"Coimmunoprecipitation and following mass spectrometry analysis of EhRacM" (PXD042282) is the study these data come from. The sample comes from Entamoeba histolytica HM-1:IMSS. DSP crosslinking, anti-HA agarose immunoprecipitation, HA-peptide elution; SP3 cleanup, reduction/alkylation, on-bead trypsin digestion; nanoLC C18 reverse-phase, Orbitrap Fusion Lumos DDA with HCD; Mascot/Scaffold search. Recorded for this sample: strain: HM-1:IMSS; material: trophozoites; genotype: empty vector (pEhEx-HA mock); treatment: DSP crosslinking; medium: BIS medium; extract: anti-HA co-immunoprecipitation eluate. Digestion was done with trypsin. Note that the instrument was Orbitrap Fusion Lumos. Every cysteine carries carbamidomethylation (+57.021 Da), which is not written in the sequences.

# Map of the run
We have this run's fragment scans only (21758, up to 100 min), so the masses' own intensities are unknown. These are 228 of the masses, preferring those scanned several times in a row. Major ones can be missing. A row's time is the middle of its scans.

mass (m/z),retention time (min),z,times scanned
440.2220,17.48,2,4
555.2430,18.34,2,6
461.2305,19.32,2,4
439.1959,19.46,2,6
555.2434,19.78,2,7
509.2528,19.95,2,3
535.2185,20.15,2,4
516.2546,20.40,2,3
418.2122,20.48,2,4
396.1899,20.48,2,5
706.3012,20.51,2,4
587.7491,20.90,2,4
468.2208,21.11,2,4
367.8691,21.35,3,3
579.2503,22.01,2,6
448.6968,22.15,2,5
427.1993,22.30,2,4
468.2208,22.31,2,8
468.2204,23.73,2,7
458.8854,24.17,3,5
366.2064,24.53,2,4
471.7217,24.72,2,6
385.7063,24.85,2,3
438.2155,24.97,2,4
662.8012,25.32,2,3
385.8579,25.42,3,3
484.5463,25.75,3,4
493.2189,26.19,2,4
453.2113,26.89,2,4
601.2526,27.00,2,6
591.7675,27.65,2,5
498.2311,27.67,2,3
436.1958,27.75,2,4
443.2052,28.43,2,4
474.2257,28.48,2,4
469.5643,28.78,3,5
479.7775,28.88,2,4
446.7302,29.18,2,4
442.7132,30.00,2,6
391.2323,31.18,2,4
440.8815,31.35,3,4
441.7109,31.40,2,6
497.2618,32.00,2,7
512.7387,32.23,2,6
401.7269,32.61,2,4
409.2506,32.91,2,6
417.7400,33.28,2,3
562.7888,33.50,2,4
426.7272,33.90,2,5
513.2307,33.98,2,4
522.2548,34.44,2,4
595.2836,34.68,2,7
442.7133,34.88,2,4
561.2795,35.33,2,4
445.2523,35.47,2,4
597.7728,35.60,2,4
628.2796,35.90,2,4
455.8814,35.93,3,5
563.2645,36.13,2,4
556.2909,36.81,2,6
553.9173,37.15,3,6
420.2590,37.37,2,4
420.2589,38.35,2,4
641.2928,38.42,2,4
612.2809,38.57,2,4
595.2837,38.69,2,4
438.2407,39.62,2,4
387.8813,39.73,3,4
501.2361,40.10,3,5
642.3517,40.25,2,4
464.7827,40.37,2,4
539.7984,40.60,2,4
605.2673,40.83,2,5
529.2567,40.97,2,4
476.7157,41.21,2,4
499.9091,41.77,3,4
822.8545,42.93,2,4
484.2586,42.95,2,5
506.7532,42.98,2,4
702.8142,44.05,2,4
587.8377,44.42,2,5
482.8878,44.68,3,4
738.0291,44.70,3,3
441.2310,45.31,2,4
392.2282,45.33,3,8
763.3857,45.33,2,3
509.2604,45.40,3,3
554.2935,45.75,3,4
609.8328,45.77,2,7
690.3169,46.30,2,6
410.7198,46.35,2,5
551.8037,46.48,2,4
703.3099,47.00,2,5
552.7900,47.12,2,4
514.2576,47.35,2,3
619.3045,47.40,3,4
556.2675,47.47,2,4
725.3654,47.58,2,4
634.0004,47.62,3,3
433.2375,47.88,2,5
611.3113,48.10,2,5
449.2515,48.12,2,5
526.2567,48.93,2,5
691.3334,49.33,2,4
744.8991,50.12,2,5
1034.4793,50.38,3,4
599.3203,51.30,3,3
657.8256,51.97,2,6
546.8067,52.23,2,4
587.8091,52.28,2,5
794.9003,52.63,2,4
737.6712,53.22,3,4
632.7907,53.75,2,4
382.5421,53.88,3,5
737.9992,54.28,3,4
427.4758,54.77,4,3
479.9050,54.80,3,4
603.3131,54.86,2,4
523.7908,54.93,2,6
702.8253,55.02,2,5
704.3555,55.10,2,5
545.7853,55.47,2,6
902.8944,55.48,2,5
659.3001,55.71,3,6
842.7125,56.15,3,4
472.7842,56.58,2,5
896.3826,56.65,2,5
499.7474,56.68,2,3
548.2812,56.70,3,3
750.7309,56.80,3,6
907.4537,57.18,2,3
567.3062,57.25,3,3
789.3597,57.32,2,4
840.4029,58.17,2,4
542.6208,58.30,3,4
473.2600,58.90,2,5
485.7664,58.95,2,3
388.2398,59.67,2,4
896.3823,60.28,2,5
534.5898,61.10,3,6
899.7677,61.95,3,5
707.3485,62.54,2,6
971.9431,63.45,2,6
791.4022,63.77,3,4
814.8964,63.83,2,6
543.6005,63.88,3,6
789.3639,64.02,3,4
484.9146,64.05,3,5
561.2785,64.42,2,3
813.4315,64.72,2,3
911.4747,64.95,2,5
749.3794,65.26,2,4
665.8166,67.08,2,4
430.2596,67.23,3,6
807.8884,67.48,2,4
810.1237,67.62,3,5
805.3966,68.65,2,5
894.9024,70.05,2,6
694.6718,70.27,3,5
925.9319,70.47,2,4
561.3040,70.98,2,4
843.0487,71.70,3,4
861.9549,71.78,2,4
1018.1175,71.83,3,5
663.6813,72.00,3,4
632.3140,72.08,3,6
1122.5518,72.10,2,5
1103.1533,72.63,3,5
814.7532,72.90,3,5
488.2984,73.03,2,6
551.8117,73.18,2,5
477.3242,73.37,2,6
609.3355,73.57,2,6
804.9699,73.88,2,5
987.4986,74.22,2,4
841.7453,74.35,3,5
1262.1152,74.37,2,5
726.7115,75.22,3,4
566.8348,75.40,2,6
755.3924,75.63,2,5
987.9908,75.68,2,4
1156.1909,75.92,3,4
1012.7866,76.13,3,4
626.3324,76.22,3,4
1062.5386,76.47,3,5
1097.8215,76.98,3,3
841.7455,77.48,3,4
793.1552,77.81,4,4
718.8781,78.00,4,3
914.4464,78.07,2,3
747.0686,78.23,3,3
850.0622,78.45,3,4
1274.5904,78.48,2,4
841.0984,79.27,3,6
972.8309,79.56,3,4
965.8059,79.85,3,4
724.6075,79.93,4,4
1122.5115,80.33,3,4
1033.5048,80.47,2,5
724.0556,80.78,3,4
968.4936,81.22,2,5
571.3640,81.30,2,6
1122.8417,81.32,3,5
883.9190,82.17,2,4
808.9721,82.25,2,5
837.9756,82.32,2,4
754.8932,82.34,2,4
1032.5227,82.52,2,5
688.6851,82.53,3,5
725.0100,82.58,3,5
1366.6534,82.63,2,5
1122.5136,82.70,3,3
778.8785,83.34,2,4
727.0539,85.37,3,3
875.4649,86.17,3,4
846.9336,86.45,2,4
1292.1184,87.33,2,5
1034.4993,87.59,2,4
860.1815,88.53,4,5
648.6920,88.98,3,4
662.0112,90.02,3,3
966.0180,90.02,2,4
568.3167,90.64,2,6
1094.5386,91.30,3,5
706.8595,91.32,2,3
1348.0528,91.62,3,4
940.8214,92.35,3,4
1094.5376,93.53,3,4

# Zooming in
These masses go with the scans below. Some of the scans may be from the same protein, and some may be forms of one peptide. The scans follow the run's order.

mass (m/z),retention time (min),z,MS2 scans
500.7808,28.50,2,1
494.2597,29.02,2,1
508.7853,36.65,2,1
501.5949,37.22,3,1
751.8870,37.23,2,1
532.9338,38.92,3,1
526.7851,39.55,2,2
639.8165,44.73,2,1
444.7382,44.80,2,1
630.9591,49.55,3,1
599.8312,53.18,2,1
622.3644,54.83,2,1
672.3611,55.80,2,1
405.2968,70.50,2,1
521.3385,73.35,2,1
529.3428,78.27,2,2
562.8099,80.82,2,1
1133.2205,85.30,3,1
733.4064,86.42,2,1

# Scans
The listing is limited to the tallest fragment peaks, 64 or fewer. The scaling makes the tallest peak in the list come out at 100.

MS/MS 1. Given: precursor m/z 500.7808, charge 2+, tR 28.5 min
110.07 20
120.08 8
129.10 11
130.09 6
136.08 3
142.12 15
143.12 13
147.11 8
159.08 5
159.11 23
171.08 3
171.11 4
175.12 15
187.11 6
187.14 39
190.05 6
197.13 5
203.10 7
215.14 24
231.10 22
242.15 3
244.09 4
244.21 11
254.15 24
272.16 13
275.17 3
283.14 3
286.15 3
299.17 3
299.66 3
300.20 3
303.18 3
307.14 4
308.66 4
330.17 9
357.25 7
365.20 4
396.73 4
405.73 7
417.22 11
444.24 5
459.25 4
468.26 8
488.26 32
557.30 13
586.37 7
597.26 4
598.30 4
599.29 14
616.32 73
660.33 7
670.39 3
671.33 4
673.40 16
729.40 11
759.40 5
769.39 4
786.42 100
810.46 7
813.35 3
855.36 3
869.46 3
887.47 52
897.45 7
Call: ITGIQANQR
Assignment confidence: 99%
Source protein: Rhodanese domain-containing protein (EHI_177300, C4LY34)
Annotated peaks: 143.12 internal GI-28, 159.08 internal TG, 171.11 internal GI, 175.12 y1, 187.14 a2, 197.13 b2-18, 215.14 b2, 242.15 internal IQ, 254.15 b3-18, 272.16 b3, 286.15 y2-17, 299.17 internal GIQ, 303.18 y2, 308.66 y5(2+), 365.20 y6(2+), 417.22 y3, 444.24 y8(2+), 488.26 y4, 599.29 y5-17, 616.32 y5, 729.40 y6, 769.39 y7-17, 786.42 y7, 869.46 y8-18, 887.47 y8

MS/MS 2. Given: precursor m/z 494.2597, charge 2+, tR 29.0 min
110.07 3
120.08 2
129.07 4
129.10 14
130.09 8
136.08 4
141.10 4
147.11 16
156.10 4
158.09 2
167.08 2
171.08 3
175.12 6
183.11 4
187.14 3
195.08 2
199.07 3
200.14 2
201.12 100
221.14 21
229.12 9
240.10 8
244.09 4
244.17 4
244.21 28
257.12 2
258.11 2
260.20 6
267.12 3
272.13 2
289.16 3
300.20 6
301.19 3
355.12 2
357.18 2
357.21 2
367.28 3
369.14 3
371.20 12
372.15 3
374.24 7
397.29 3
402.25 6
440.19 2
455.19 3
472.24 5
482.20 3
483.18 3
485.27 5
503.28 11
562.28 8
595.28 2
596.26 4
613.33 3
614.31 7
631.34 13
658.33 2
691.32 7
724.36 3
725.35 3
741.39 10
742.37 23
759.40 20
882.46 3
Call: DIQQENIK
Assignment confidence: 99%
Source protein: Rhodanese domain-containing protein (EHI_177300, C4LY34)
Annotated peaks: 129.10 y1-18, 130.09 y1-17, 147.11 y1, 201.12 a2, 229.12 b2, 240.10 internal QE-18, 244.09 internal EN, 257.12 internal QQ, 258.11 internal QE, 260.20 y2, 357.18 b3, 357.21 y3-17, 371.20 y6-18(2+), 372.15 internal QEN, 374.24 y3, 485.27 y4-18, 503.28 y4, 596.26 b5-18, 613.33 y5-18, 614.31 y5-17, 631.34 y5, 741.39 y6-18, 742.37 y6-17, 759.40 y6

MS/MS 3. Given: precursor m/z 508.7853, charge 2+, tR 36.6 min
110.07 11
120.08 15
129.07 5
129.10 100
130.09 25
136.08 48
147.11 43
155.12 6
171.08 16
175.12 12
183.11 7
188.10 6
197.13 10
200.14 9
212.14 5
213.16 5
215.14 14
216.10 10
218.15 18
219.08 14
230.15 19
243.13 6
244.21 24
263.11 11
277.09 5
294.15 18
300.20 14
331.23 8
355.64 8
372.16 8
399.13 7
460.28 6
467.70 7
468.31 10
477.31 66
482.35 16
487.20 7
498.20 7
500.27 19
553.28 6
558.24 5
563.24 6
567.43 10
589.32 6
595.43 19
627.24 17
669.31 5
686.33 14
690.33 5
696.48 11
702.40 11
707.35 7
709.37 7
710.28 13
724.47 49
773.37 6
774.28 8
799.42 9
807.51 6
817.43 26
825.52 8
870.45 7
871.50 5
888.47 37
Call: KADLEELAK
Assignment confidence: 99%
Source protein: Filopodin, putative (EHI_080740, C4M9P2)
Annotated peaks: 129.10 y1-18, 130.09 y1-17, 147.11 y1, 183.11 b2-17, 200.14 b2, 218.15 y2, 331.23 y3, 460.28 y4, 487.20 internal DLEE, 500.27 parent-17(2+), 589.32 y5, 669.31 b6-17, 686.33 b6, 702.40 y6, 799.42 b7, 817.43 y7, 870.45 b8, 888.47 y8
Probably co-isolated: RIIVIEM(+15.99)K [z=2] - 294.15 y2, 482.35 b4, 595.43 b5, 724.47 b6, 871.50 b7

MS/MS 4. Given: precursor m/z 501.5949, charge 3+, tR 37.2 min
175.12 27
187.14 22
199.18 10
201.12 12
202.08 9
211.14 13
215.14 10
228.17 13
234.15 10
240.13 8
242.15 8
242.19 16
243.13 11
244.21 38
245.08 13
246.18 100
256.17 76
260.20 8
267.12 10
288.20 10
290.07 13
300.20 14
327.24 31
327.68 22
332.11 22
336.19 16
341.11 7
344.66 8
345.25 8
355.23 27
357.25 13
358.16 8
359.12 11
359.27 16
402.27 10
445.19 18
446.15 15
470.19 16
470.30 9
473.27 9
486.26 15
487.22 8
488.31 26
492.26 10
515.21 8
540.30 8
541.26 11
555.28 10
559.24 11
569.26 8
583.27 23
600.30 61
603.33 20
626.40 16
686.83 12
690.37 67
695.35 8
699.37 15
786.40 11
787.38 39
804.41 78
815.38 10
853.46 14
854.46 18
Call: IKEDNVNSDELVK
Assignment confidence: 99%
Source protein: Filopodin, putative (EHI_080740, C4M9P2)
Annotated peaks: 202.08 internal NS, 215.14 internal EL-28, 228.17 y2-18, 242.19 b2, 243.13 internal EL, 245.08 internal ED, 246.18 y2, 332.11 internal SDE, 341.11 internal EDN-18, 358.16 internal DEL, 359.12 internal EDN, 359.27 y3, 445.19 internal SDEL, 446.15 internal NSDE, 470.30 y4-18, 486.26 b4, 487.22 internal KEDN, 488.31 y4, 583.27 b5-17, 600.30 b5, 603.33 y5, 686.83 y12-17(2+), 690.37 y6, 695.35 y12(2+), 699.37 b6, 786.40 y7-18, 787.38 y7-17, 804.41 y7

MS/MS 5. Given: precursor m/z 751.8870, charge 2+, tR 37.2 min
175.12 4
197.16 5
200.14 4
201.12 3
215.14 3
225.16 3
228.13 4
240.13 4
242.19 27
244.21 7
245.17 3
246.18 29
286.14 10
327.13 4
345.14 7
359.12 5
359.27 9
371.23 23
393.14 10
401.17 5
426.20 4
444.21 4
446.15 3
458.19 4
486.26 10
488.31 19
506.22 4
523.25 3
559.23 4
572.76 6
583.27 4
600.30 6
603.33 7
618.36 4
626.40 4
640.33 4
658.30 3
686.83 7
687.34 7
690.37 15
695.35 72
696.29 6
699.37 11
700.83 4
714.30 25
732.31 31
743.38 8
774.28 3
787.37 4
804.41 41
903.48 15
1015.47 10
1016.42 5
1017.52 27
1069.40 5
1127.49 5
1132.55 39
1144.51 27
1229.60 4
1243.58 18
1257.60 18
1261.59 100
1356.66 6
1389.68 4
Same neutral mass as scan 4, at another charge and at about the same time. Shared peaks include scan 4's b6, y2, y3, y4, y5, y6, y7 and y12(2+).
Call: IKEDNVNSDELVK
Assignment confidence: 99%
Source protein: Filopodin, putative (EHI_080740, C4M9P2)
Annotated peaks: 225.16 b2-17, 242.19 b2, 246.18 y2, 359.12 internal EDN, 359.27 y3, 371.23 b3, 446.15 internal NSDE, 458.19 internal EDNV, 486.26 b4, 488.31 y4, 572.76 b10(2+), 583.27 b5-17, 600.30 b5, 603.33 y5, 686.83 y12-17(2+), 687.34 y12-17(2+) isotope, 690.37 y6, 695.35 y12(2+), 699.37 b6, 743.38 parent-17(2+), 804.41 y7, 903.48 y8, 1015.47 b9, 1017.52 y9, 1127.49 b10-17, 1132.55 y10, 1144.51 b10, 1229.60 a11, 1243.58 y11-18, 1257.60 b11, 1261.59 y11, 1356.66 b12, 1389.68 y12

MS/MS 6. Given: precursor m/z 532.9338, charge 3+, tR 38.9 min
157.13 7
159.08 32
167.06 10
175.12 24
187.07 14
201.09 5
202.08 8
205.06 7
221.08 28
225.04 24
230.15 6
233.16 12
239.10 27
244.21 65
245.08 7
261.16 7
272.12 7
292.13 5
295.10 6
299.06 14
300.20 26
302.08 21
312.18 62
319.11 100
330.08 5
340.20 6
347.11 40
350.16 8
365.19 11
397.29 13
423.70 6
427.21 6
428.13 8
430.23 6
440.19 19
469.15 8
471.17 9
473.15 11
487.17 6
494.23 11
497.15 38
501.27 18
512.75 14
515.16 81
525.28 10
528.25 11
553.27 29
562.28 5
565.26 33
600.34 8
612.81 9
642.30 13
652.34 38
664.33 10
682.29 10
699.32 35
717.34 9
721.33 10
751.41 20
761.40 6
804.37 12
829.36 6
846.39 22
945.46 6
Call: SNTHIVVFGNTDHR
Assignment confidence: 99%
Source protein: Rhodanese domain-containing protein (EHI_177300, C4LY34)
Annotated peaks: 175.12 y1, 202.08 b2, 312.18 y2, 350.16 y6(2+), 423.70 y7(2+), 427.21 y3, 440.19 b4, 525.28 a5, 528.25 y4, 553.27 b5, 642.30 y5, 652.34 b6, 682.29 y6-17, 699.32 y6, 751.41 b7, 829.36 y7-17, 846.39 y7, 945.46 y8

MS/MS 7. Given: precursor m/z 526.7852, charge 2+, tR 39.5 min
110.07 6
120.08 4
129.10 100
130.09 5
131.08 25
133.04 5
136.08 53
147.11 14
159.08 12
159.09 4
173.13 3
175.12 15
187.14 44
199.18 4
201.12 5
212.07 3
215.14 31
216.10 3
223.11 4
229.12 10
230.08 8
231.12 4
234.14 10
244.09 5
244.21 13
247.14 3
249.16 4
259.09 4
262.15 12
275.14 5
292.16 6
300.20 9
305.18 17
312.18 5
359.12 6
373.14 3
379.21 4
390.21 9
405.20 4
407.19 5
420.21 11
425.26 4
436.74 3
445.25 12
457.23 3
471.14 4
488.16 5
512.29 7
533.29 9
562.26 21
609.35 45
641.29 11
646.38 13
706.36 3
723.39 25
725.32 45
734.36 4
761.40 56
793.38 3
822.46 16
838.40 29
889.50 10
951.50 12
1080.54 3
Call: YKDLLDASK
Assignment confidence: 99%
Source protein: Filopodin, putative (EHI_080740, C4M9P2)
Annotated peaks: 129.10 y1-18, 130.09 y1-17, 136.08 Y immonium, 147.11 y1, 234.14 y2, 275.14 b2-17, 292.16 b2, 305.18 y3, 407.19 b3, 420.21 y4, 436.74 y8-17(2+), 445.25 y8(2+), 457.23 internal DLLD, 533.29 y5, 646.38 y6, 761.40 y7, 889.50 y8
Probably co-isolated: SAIDNEEVNPSLHR [z=3] - 159.08 b2, 175.12 y1, 312.18 y2, 425.26 y3, 512.29 y4, 609.35 y5, 723.39 y6, 822.46 y7, 951.50 y8, 1080.54 y9

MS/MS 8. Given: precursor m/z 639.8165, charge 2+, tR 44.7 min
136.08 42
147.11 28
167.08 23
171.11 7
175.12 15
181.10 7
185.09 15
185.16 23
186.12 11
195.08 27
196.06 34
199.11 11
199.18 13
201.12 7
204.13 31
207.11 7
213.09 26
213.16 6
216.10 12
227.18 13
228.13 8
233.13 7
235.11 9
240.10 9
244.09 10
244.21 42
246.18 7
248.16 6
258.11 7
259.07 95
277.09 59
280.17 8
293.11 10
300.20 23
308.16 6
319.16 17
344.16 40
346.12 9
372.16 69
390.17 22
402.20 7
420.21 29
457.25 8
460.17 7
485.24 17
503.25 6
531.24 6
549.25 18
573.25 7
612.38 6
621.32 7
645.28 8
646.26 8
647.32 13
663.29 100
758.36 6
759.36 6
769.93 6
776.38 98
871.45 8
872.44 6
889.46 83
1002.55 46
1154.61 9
Call: EM(+15.99)ILINETDGK
Assignment confidence: 99%
Source protein: Rhodanese domain-containing protein (EHI_177300, C4LY34)
Annotated peaks: 147.11 y1, 186.12 y2-18, 199.18 internal IL-28, 204.13 y2, 213.09 b2-64, 216.10 internal NE-28, 227.18 internal IL, 228.13 internal IN, 244.09 internal NE, 259.07 b2-18, 277.09 b2, 319.16 y3, 372.16 b3-18, 390.17 b3, 402.20 y4-18, 420.21 y4, 460.17 internal NETD, 485.24 b4-18, 503.25 b4, 531.24 y5-18, 549.25 y5, 645.28 y6-18, 646.26 y6-17, 663.29 y6, 758.36 y7-18, 776.38 y7, 871.45 y8-18, 872.44 y8-17, 889.46 y8, 1002.55 y9

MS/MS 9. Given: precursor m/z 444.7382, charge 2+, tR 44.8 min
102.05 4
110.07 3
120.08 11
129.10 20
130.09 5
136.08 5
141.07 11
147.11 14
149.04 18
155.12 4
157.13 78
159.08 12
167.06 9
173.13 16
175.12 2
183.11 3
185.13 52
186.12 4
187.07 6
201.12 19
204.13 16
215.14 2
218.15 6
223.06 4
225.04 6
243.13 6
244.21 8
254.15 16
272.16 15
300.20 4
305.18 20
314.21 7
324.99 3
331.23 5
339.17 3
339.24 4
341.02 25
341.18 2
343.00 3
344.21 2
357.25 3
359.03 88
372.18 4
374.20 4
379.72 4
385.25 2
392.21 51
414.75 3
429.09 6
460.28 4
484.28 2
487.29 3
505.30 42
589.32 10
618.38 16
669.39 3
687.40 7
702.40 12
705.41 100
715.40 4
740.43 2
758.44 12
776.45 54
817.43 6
Compared with scan 3, the neutral mass is about 128.09 Da lighter. Recurring here: scan 3's y1, y2, y3, y4, y5, y6 and y7.
Call: ADLEELAK
Assignment confidence: 90%
Source protein: Filopodin, putative (EHI_080740, C4M9P2)
Annotated peaks: 102.05 E immonium, 129.10 y1-18, 130.09 y1-17, 147.11 y1, 159.08 a2, 187.07 b2, 201.12 y2-17, 218.15 y2, 272.16 a3, 314.21 y3-17, 331.23 y3, 460.28 y4, 589.32 y5, 702.40 y6, 817.43 y7
Probably co-isolated: LASLISTGK [z=2] - 185.13 b2, 204.13 y2, 305.18 y3, 385.25 b4, 392.21 y4, 505.30 y5, 618.38 y6, 705.41 y7, 776.45 y8

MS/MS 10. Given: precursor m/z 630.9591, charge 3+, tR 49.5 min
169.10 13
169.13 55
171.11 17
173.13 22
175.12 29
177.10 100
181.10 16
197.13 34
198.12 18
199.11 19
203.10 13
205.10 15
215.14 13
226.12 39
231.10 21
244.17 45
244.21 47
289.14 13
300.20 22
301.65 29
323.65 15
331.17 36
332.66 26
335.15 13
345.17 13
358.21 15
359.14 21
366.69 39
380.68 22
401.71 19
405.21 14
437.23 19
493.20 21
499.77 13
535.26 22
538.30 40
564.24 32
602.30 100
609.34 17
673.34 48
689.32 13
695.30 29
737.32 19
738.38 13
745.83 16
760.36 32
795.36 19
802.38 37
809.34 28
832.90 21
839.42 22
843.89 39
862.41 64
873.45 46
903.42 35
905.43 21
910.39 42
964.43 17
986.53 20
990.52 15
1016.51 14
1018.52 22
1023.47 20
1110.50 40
Call: GFPVENHSLTNCSICR
Assignment confidence: 99%
Source protein: Rhodanese domain-containing protein (EHI_177300, C4LY34)
Annotated peaks: 175.12 y1, 177.10 a2, 205.10 b2, 335.15 y2, 535.26 y4, 695.30 y5, 737.32 y12-17(2+), 745.83 y12(2+), 795.36 y13(2+), 809.34 y6, 843.89 y14(2+), 910.39 y7, 1023.47 y8, 1110.50 y9

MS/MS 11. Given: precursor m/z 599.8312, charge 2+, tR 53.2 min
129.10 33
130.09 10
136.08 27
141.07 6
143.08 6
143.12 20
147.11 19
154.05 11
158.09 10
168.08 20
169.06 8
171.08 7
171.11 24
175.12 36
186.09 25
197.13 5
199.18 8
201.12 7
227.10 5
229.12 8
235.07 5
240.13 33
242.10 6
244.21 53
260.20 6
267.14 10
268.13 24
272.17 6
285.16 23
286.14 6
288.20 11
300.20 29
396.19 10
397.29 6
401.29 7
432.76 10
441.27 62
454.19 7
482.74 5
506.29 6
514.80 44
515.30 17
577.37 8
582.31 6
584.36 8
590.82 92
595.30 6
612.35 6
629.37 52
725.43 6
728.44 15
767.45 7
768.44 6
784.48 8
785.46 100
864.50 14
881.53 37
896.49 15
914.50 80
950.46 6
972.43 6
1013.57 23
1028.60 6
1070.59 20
Call: QGVEGVNNLIR
Assignment confidence: 99%
Source protein: Rhodanese domain-containing protein (EHI_177300, C4LY34)
Annotated peaks: 158.09 a2, 168.08 b2-18, 169.06 b2-17, 175.12 y1, 186.09 b2, 201.12 internal VE-28, 229.12 internal VE, 267.14 b3-18, 268.13 b3-17, 285.16 b3, 286.14 internal GVE, 288.20 y2, 396.19 b4-18, 401.29 y3, 454.19 b5-17, 590.82 parent-18(2+), 612.35 y5-17, 629.37 y5, 728.44 y6, 768.44 y7-17, 785.46 y7, 896.49 y8-18, 914.50 y8, 1013.57 y9, 1070.59 y10

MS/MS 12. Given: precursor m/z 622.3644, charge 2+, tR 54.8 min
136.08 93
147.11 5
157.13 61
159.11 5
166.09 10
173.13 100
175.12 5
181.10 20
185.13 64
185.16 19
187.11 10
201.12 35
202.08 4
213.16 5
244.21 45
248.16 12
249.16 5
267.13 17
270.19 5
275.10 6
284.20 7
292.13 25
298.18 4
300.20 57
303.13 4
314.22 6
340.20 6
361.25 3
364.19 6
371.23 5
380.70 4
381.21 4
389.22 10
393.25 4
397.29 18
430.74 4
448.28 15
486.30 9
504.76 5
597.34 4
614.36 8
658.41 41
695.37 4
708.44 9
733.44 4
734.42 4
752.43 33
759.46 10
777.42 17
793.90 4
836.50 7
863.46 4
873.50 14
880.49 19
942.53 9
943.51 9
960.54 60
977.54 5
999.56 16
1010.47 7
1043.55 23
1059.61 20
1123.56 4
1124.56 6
Call: ALVSNTPISITK
Assignment confidence: 99%
Source protein: Rhodanese domain-containing protein (EHI_177300, C4LY34)
Annotated peaks: 147.11 y1, 157.13 a2, 185.13 b2, 248.16 y2, 284.20 b3, 298.18 internal PIS, 303.13 internal SNT, 361.25 y3, 371.23 b4, 448.28 y4, 658.41 y6, 759.46 y7, 873.50 y8, 942.53 y9-18, 943.51 y9-17, 960.54 y9, 1059.61 y10

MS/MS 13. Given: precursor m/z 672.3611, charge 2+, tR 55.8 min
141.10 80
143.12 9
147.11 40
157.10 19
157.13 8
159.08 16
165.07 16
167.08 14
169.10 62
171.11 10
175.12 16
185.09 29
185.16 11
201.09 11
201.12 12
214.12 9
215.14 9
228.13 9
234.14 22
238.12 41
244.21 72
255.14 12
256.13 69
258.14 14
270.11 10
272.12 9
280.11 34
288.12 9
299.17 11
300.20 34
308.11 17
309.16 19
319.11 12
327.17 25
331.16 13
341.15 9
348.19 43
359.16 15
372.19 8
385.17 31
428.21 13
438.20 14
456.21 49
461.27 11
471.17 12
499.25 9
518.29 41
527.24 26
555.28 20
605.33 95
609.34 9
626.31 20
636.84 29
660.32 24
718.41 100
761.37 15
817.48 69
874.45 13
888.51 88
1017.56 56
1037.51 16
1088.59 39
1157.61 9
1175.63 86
Call: APSAEAVISGINSK
Assignment confidence: 99%
Source protein: Rhodanese domain-containing protein (EHI_177300, C4LY34)
Annotated peaks: 141.10 a2, 143.12 internal AV-28, 147.11 y1, 157.10 internal PS-28, 159.08 internal SA, 167.08 internal PS-18, 169.10 b2, 171.11 internal AV, 185.09 internal PS, 201.09 internal AE, 201.12 internal IS, 228.13 a3, 234.14 y2, 238.12 b3-18, 256.13 b3, 258.14 internal ISG, 270.11 internal SAE-18, 272.12 internal AEA, 288.12 internal SAE, 299.17 a4, 309.16 b4-18, 327.17 b4, 331.16 y3-17, 348.19 y3, 359.16 internal SAEA, 372.19 internal SGIN, 385.17 internal PSAE, 428.21 a5, 438.20 b5-18, 456.21 b5, 461.27 y4, 499.25 a6, 518.29 y5, 527.24 b6, 555.28 internal PSAEAV, 605.33 y6, 626.31 b7, 636.84 y13(2+), 718.41 y7, 817.48 y8, 888.51 y9, 1017.56 y10, 1088.59 y11, 1157.61 y12-18, 1175.63 y12

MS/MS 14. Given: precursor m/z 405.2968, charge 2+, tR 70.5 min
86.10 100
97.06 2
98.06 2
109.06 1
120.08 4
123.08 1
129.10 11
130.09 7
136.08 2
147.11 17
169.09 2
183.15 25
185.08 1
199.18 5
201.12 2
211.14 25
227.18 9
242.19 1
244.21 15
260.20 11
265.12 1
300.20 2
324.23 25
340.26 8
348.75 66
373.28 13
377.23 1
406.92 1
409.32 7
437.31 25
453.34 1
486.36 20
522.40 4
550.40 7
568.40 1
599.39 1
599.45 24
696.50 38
Call: IPLILLK
Assignment confidence: 95%
Source protein: Rhodanese domain-containing protein (EHI_177300, C4LY34)
Annotated peaks: 86.10 L/I immonium, 129.10 y1-18, 130.09 y1-17, 147.11 y1, 183.15 a2, 199.18 internal LI-28, 211.14 b2, 227.18 internal LI, 242.19 y2-18, 260.20 y2, 324.23 b3, 340.26 internal LIL, 348.75 y6(2+), 373.28 y3, 409.32 a4, 437.31 b4, 453.34 internal LILL, 486.36 y4, 522.40 a5, 550.40 b5, 599.45 y5, 696.50 y6

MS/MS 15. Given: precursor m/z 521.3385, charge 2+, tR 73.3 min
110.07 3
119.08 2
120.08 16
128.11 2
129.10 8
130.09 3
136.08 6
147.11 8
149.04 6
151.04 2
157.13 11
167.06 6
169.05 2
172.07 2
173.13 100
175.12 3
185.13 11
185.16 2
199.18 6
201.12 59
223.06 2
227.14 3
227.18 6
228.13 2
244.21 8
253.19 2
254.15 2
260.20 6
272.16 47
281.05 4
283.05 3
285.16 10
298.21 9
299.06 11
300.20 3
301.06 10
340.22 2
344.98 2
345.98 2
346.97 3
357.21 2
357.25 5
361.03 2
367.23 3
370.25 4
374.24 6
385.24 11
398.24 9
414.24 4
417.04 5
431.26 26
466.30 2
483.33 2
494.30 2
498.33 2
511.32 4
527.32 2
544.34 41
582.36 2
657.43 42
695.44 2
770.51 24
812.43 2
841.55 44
Call: SLALIIGNLK
Assignment confidence: 99%
Source protein: Rhodanese domain-containing protein (EHI_177300, C4LY34)
Annotated peaks: 129.10 y1-18, 130.09 y1-17, 147.11 y1, 157.13 internal LA-28, 172.07 internal GN, 173.13 a2, 185.13 internal LA, 199.18 internal LI-28, 201.12 b2, 227.18 internal LI, 228.13 internal NL, 254.15 b3-18, 260.20 y2, 272.16 b3, 285.16 internal IGN, 298.21 internal LAL, 357.21 y3-17, 357.25 a4, 367.23 b4-18, 374.24 y3, 385.24 b4, 398.24 internal IIGN, 414.24 y4-17, 431.26 y4, 498.33 b5, 527.32 y5-17, 544.34 y5, 657.43 y6, 770.51 y7, 841.55 y8

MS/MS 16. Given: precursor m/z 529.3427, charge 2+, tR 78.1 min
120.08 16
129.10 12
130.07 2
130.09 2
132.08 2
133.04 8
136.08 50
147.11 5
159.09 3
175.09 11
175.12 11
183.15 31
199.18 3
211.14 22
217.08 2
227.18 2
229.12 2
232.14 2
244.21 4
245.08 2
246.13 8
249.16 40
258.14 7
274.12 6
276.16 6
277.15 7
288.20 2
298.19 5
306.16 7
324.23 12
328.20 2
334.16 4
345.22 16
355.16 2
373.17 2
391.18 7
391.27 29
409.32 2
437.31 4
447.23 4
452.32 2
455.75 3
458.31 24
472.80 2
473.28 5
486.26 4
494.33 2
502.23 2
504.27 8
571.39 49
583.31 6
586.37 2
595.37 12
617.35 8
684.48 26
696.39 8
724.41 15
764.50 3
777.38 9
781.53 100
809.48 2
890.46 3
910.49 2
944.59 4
Call: IYPLLLGIR
Assignment confidence: 99%
Source protein: Rhodanese domain-containing protein (EHI_177300, C4LY34)
Annotated peaks: 136.08 Y immonium, 175.12 y1, 183.15 internal PL-28, 199.18 internal LL-28, 211.14 internal PL, 227.18 internal LL, 249.16 a2, 277.15 b2, 288.20 y2, 324.23 internal PLL, 328.20 y3-17, 345.22 y3, 391.27 y7(2+), 437.31 internal PLLL, 458.31 y4, 472.80 y8(2+), 494.33 internal PLLLG, 571.39 y5, 684.48 y6, 764.50 y7-17, 781.53 y7, 944.59 y8

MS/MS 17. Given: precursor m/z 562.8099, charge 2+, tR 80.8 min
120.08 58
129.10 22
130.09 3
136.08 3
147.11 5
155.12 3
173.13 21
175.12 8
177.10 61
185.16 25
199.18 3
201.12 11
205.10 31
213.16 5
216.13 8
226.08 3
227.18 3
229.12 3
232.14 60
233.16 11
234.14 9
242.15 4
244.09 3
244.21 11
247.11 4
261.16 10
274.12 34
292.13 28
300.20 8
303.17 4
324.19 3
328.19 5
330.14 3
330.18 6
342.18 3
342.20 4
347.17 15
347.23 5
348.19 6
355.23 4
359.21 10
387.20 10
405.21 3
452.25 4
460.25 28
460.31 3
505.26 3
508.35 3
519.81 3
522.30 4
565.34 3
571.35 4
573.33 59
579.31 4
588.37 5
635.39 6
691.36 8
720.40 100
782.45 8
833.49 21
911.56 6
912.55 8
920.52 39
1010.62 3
Call: GFSLFLIDGR
Assignment confidence: 99%
Source protein: Rhodanese domain-containing protein (EHI_177300, C4LY34)
Annotated peaks: 120.08 F immonium, 173.13 internal SL-28, 175.12 y1, 177.10 a2, 199.18 internal LI-28, 201.12 internal SL, 205.10 b2, 227.18 internal LI, 229.12 internal ID, 232.14 y2, 233.16 internal LF-28, 261.16 internal LF, 274.12 b3-18, 292.13 b3, 330.14 y3-17, 330.18 internal FSL-18, 342.20 internal LID, 347.17 y3, 348.19 internal FSL, 387.20 b4-18, 405.21 b4, 452.25 y8-17(2+), 460.25 y4, 573.33 y5, 720.40 y6, 833.49 y7, 920.52 y8

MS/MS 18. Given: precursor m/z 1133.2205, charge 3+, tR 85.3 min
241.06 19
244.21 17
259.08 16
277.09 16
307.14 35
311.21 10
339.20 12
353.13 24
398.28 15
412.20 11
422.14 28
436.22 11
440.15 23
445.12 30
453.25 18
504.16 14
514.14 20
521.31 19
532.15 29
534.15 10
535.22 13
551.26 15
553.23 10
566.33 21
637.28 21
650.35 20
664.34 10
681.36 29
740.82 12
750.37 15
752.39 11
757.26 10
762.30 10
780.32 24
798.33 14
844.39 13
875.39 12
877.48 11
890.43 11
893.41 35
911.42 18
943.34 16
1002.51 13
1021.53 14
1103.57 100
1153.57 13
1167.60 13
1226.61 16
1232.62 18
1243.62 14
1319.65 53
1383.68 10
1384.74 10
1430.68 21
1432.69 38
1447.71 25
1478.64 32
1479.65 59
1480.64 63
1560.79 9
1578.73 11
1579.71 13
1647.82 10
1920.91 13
Call: EM(+15.99)YLSGTIPGAINIDASSIQSEPENIENFIK via the M+1 peak
Assignment confidence: 95%
Source protein: Rhodanese domain-containing protein (EHI_177300, C4LY34)
Annotated peaks: 259.08 b2-18, 277.09 b2, 339.20 internal IPGA, 422.14 b3-18, 440.15 b3, 453.25 internal PGAIN, 521.31 y4, 535.22 b4-18, 553.23 b4, 566.33 internal PGAINI, 650.35 y5, 780.32 b7-18, 798.33 b7, 877.48 y7, 893.41 b8-18, 911.42 b8, 1103.57 y9, 1232.62 y10, 1243.62 y23(2+), 1319.65 y11, 1430.68 y12-17, 1447.71 y12, 1560.79 y13, 1647.82 y14, 1920.91 y17

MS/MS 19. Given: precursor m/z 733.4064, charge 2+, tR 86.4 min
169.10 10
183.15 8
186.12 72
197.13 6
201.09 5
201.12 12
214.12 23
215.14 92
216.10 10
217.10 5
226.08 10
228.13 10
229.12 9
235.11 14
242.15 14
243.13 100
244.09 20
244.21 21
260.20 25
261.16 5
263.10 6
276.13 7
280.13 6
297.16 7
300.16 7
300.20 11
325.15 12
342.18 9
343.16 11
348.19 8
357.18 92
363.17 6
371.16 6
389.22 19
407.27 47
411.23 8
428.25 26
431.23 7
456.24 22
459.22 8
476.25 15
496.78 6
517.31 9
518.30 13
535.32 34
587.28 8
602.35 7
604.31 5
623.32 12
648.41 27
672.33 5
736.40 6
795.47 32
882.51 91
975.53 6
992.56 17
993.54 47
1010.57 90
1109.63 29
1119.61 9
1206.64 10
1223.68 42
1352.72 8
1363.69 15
Call: LENVQSFLQFLK
Assignment confidence: 99%
Source protein: Rhodanese domain-containing protein (EHI_177300, C4LY34)
Annotated peaks: 186.12 internal NV-28, 214.12 internal NV, 215.14 a2, 216.10 internal QS, 217.10 internal SF-18, 226.08 internal EN-18, 228.13 internal VQ, 235.11 internal SF, 242.15 internal LQ, 243.13 b2, 244.09 internal EN, 260.20 y2, 261.16 internal FL, 276.13 internal QF, 325.15 internal ENV-18, 342.18 internal NVQ, 343.16 internal ENV, 348.19 internal SFL, 357.18 b3, 363.17 internal QSF, 389.22 internal FLQ, 407.27 y3, 428.25 a4, 456.24 b4, 476.25 internal QSFL, 496.78 y8-18(2+), 517.31 y4-18, 518.30 y4-17, 535.32 y4, 648.41 y5, 795.47 y6, 882.51 y7, 992.56 y8-18, 993.54 y8-17, 1010.57 y8, 1109.63 y9, 1206.64 y10-17, 1223.68 y10, 1352.72 y11

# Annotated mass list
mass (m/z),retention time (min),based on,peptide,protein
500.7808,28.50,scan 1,ITGIQANQR,Rhodanese domain-containing protein (C4LY34)
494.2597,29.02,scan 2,DIQQENIK,Rhodanese domain-containing protein (C4LY34)
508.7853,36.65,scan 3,KADLEELAK,"Filopodin, putative (C4M9P2)"
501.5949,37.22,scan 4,IKEDNVNSDELVK,"Filopodin, putative (C4M9P2)"
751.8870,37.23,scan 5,IKEDNVNSDELVK,"Filopodin, putative (C4M9P2)"
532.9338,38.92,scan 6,SNTHIVVFGNTDHR,Rhodanese domain-containing protein (C4LY34)
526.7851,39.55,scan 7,YKDLLDASK,"Filopodin, putative (C4M9P2)"
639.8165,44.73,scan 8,EM(+15.99)ILINETDGK,Rhodanese domain-containing protein (C4LY34)
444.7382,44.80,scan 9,ADLEELAK,"Filopodin, putative (C4M9P2)"
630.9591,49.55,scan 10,GFPVENHSLTNCSICR,Rhodanese domain-containing protein (C4LY34)
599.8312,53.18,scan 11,QGVEGVNNLIR,Rhodanese domain-containing protein (C4LY34)
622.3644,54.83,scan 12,ALVSNTPISITK,Rhodanese domain-containing protein (C4LY34)
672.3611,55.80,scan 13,APSAEAVISGINSK,Rhodanese domain-containing protein (C4LY34)
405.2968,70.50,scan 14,IPLILLK,Rhodanese domain-containing protein (C4LY34)
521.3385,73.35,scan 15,SLALIIGNLK,Rhodanese domain-containing protein (C4LY34)
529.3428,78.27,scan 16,IYPLLLGIR,Rhodanese domain-containing protein (C4LY34)
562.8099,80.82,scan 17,GFSLFLIDGR,Rhodanese domain-containing protein (C4LY34)
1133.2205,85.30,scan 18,EM(+15.99)YLSGTIPGAINIDASSIQSEPENIENFIK via the M+1 peak,Rhodanese domain-containing protein (C4LY34)
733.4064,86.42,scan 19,LENVQSFLQFLK,Rhodanese domain-containing protein (C4LY34)

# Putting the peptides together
- Scans 1, 2, 6, 8, 10, 11, 12, 13, 14, 15, 16, 17, 18 and 19: 14 peptides of Rhodanese domain-containing protein (EHI_177300, C4LY34). These scans cover residues 27-35, 38-46, 80-89, 220-233, 248-259, 300-309, 312-342, 350-363, 403-418, 420-430, 467-474, 537-547, 554-560 and 587-598 of its 610 residues.
- Scans 3, 4, 5, 7 and 9: 4 peptides of Filopodin, putative (EHI_080740, C4M9P2). These scans cover residues 1216-1228, 1257-1265 and 1344-1352 of its 1356 residues.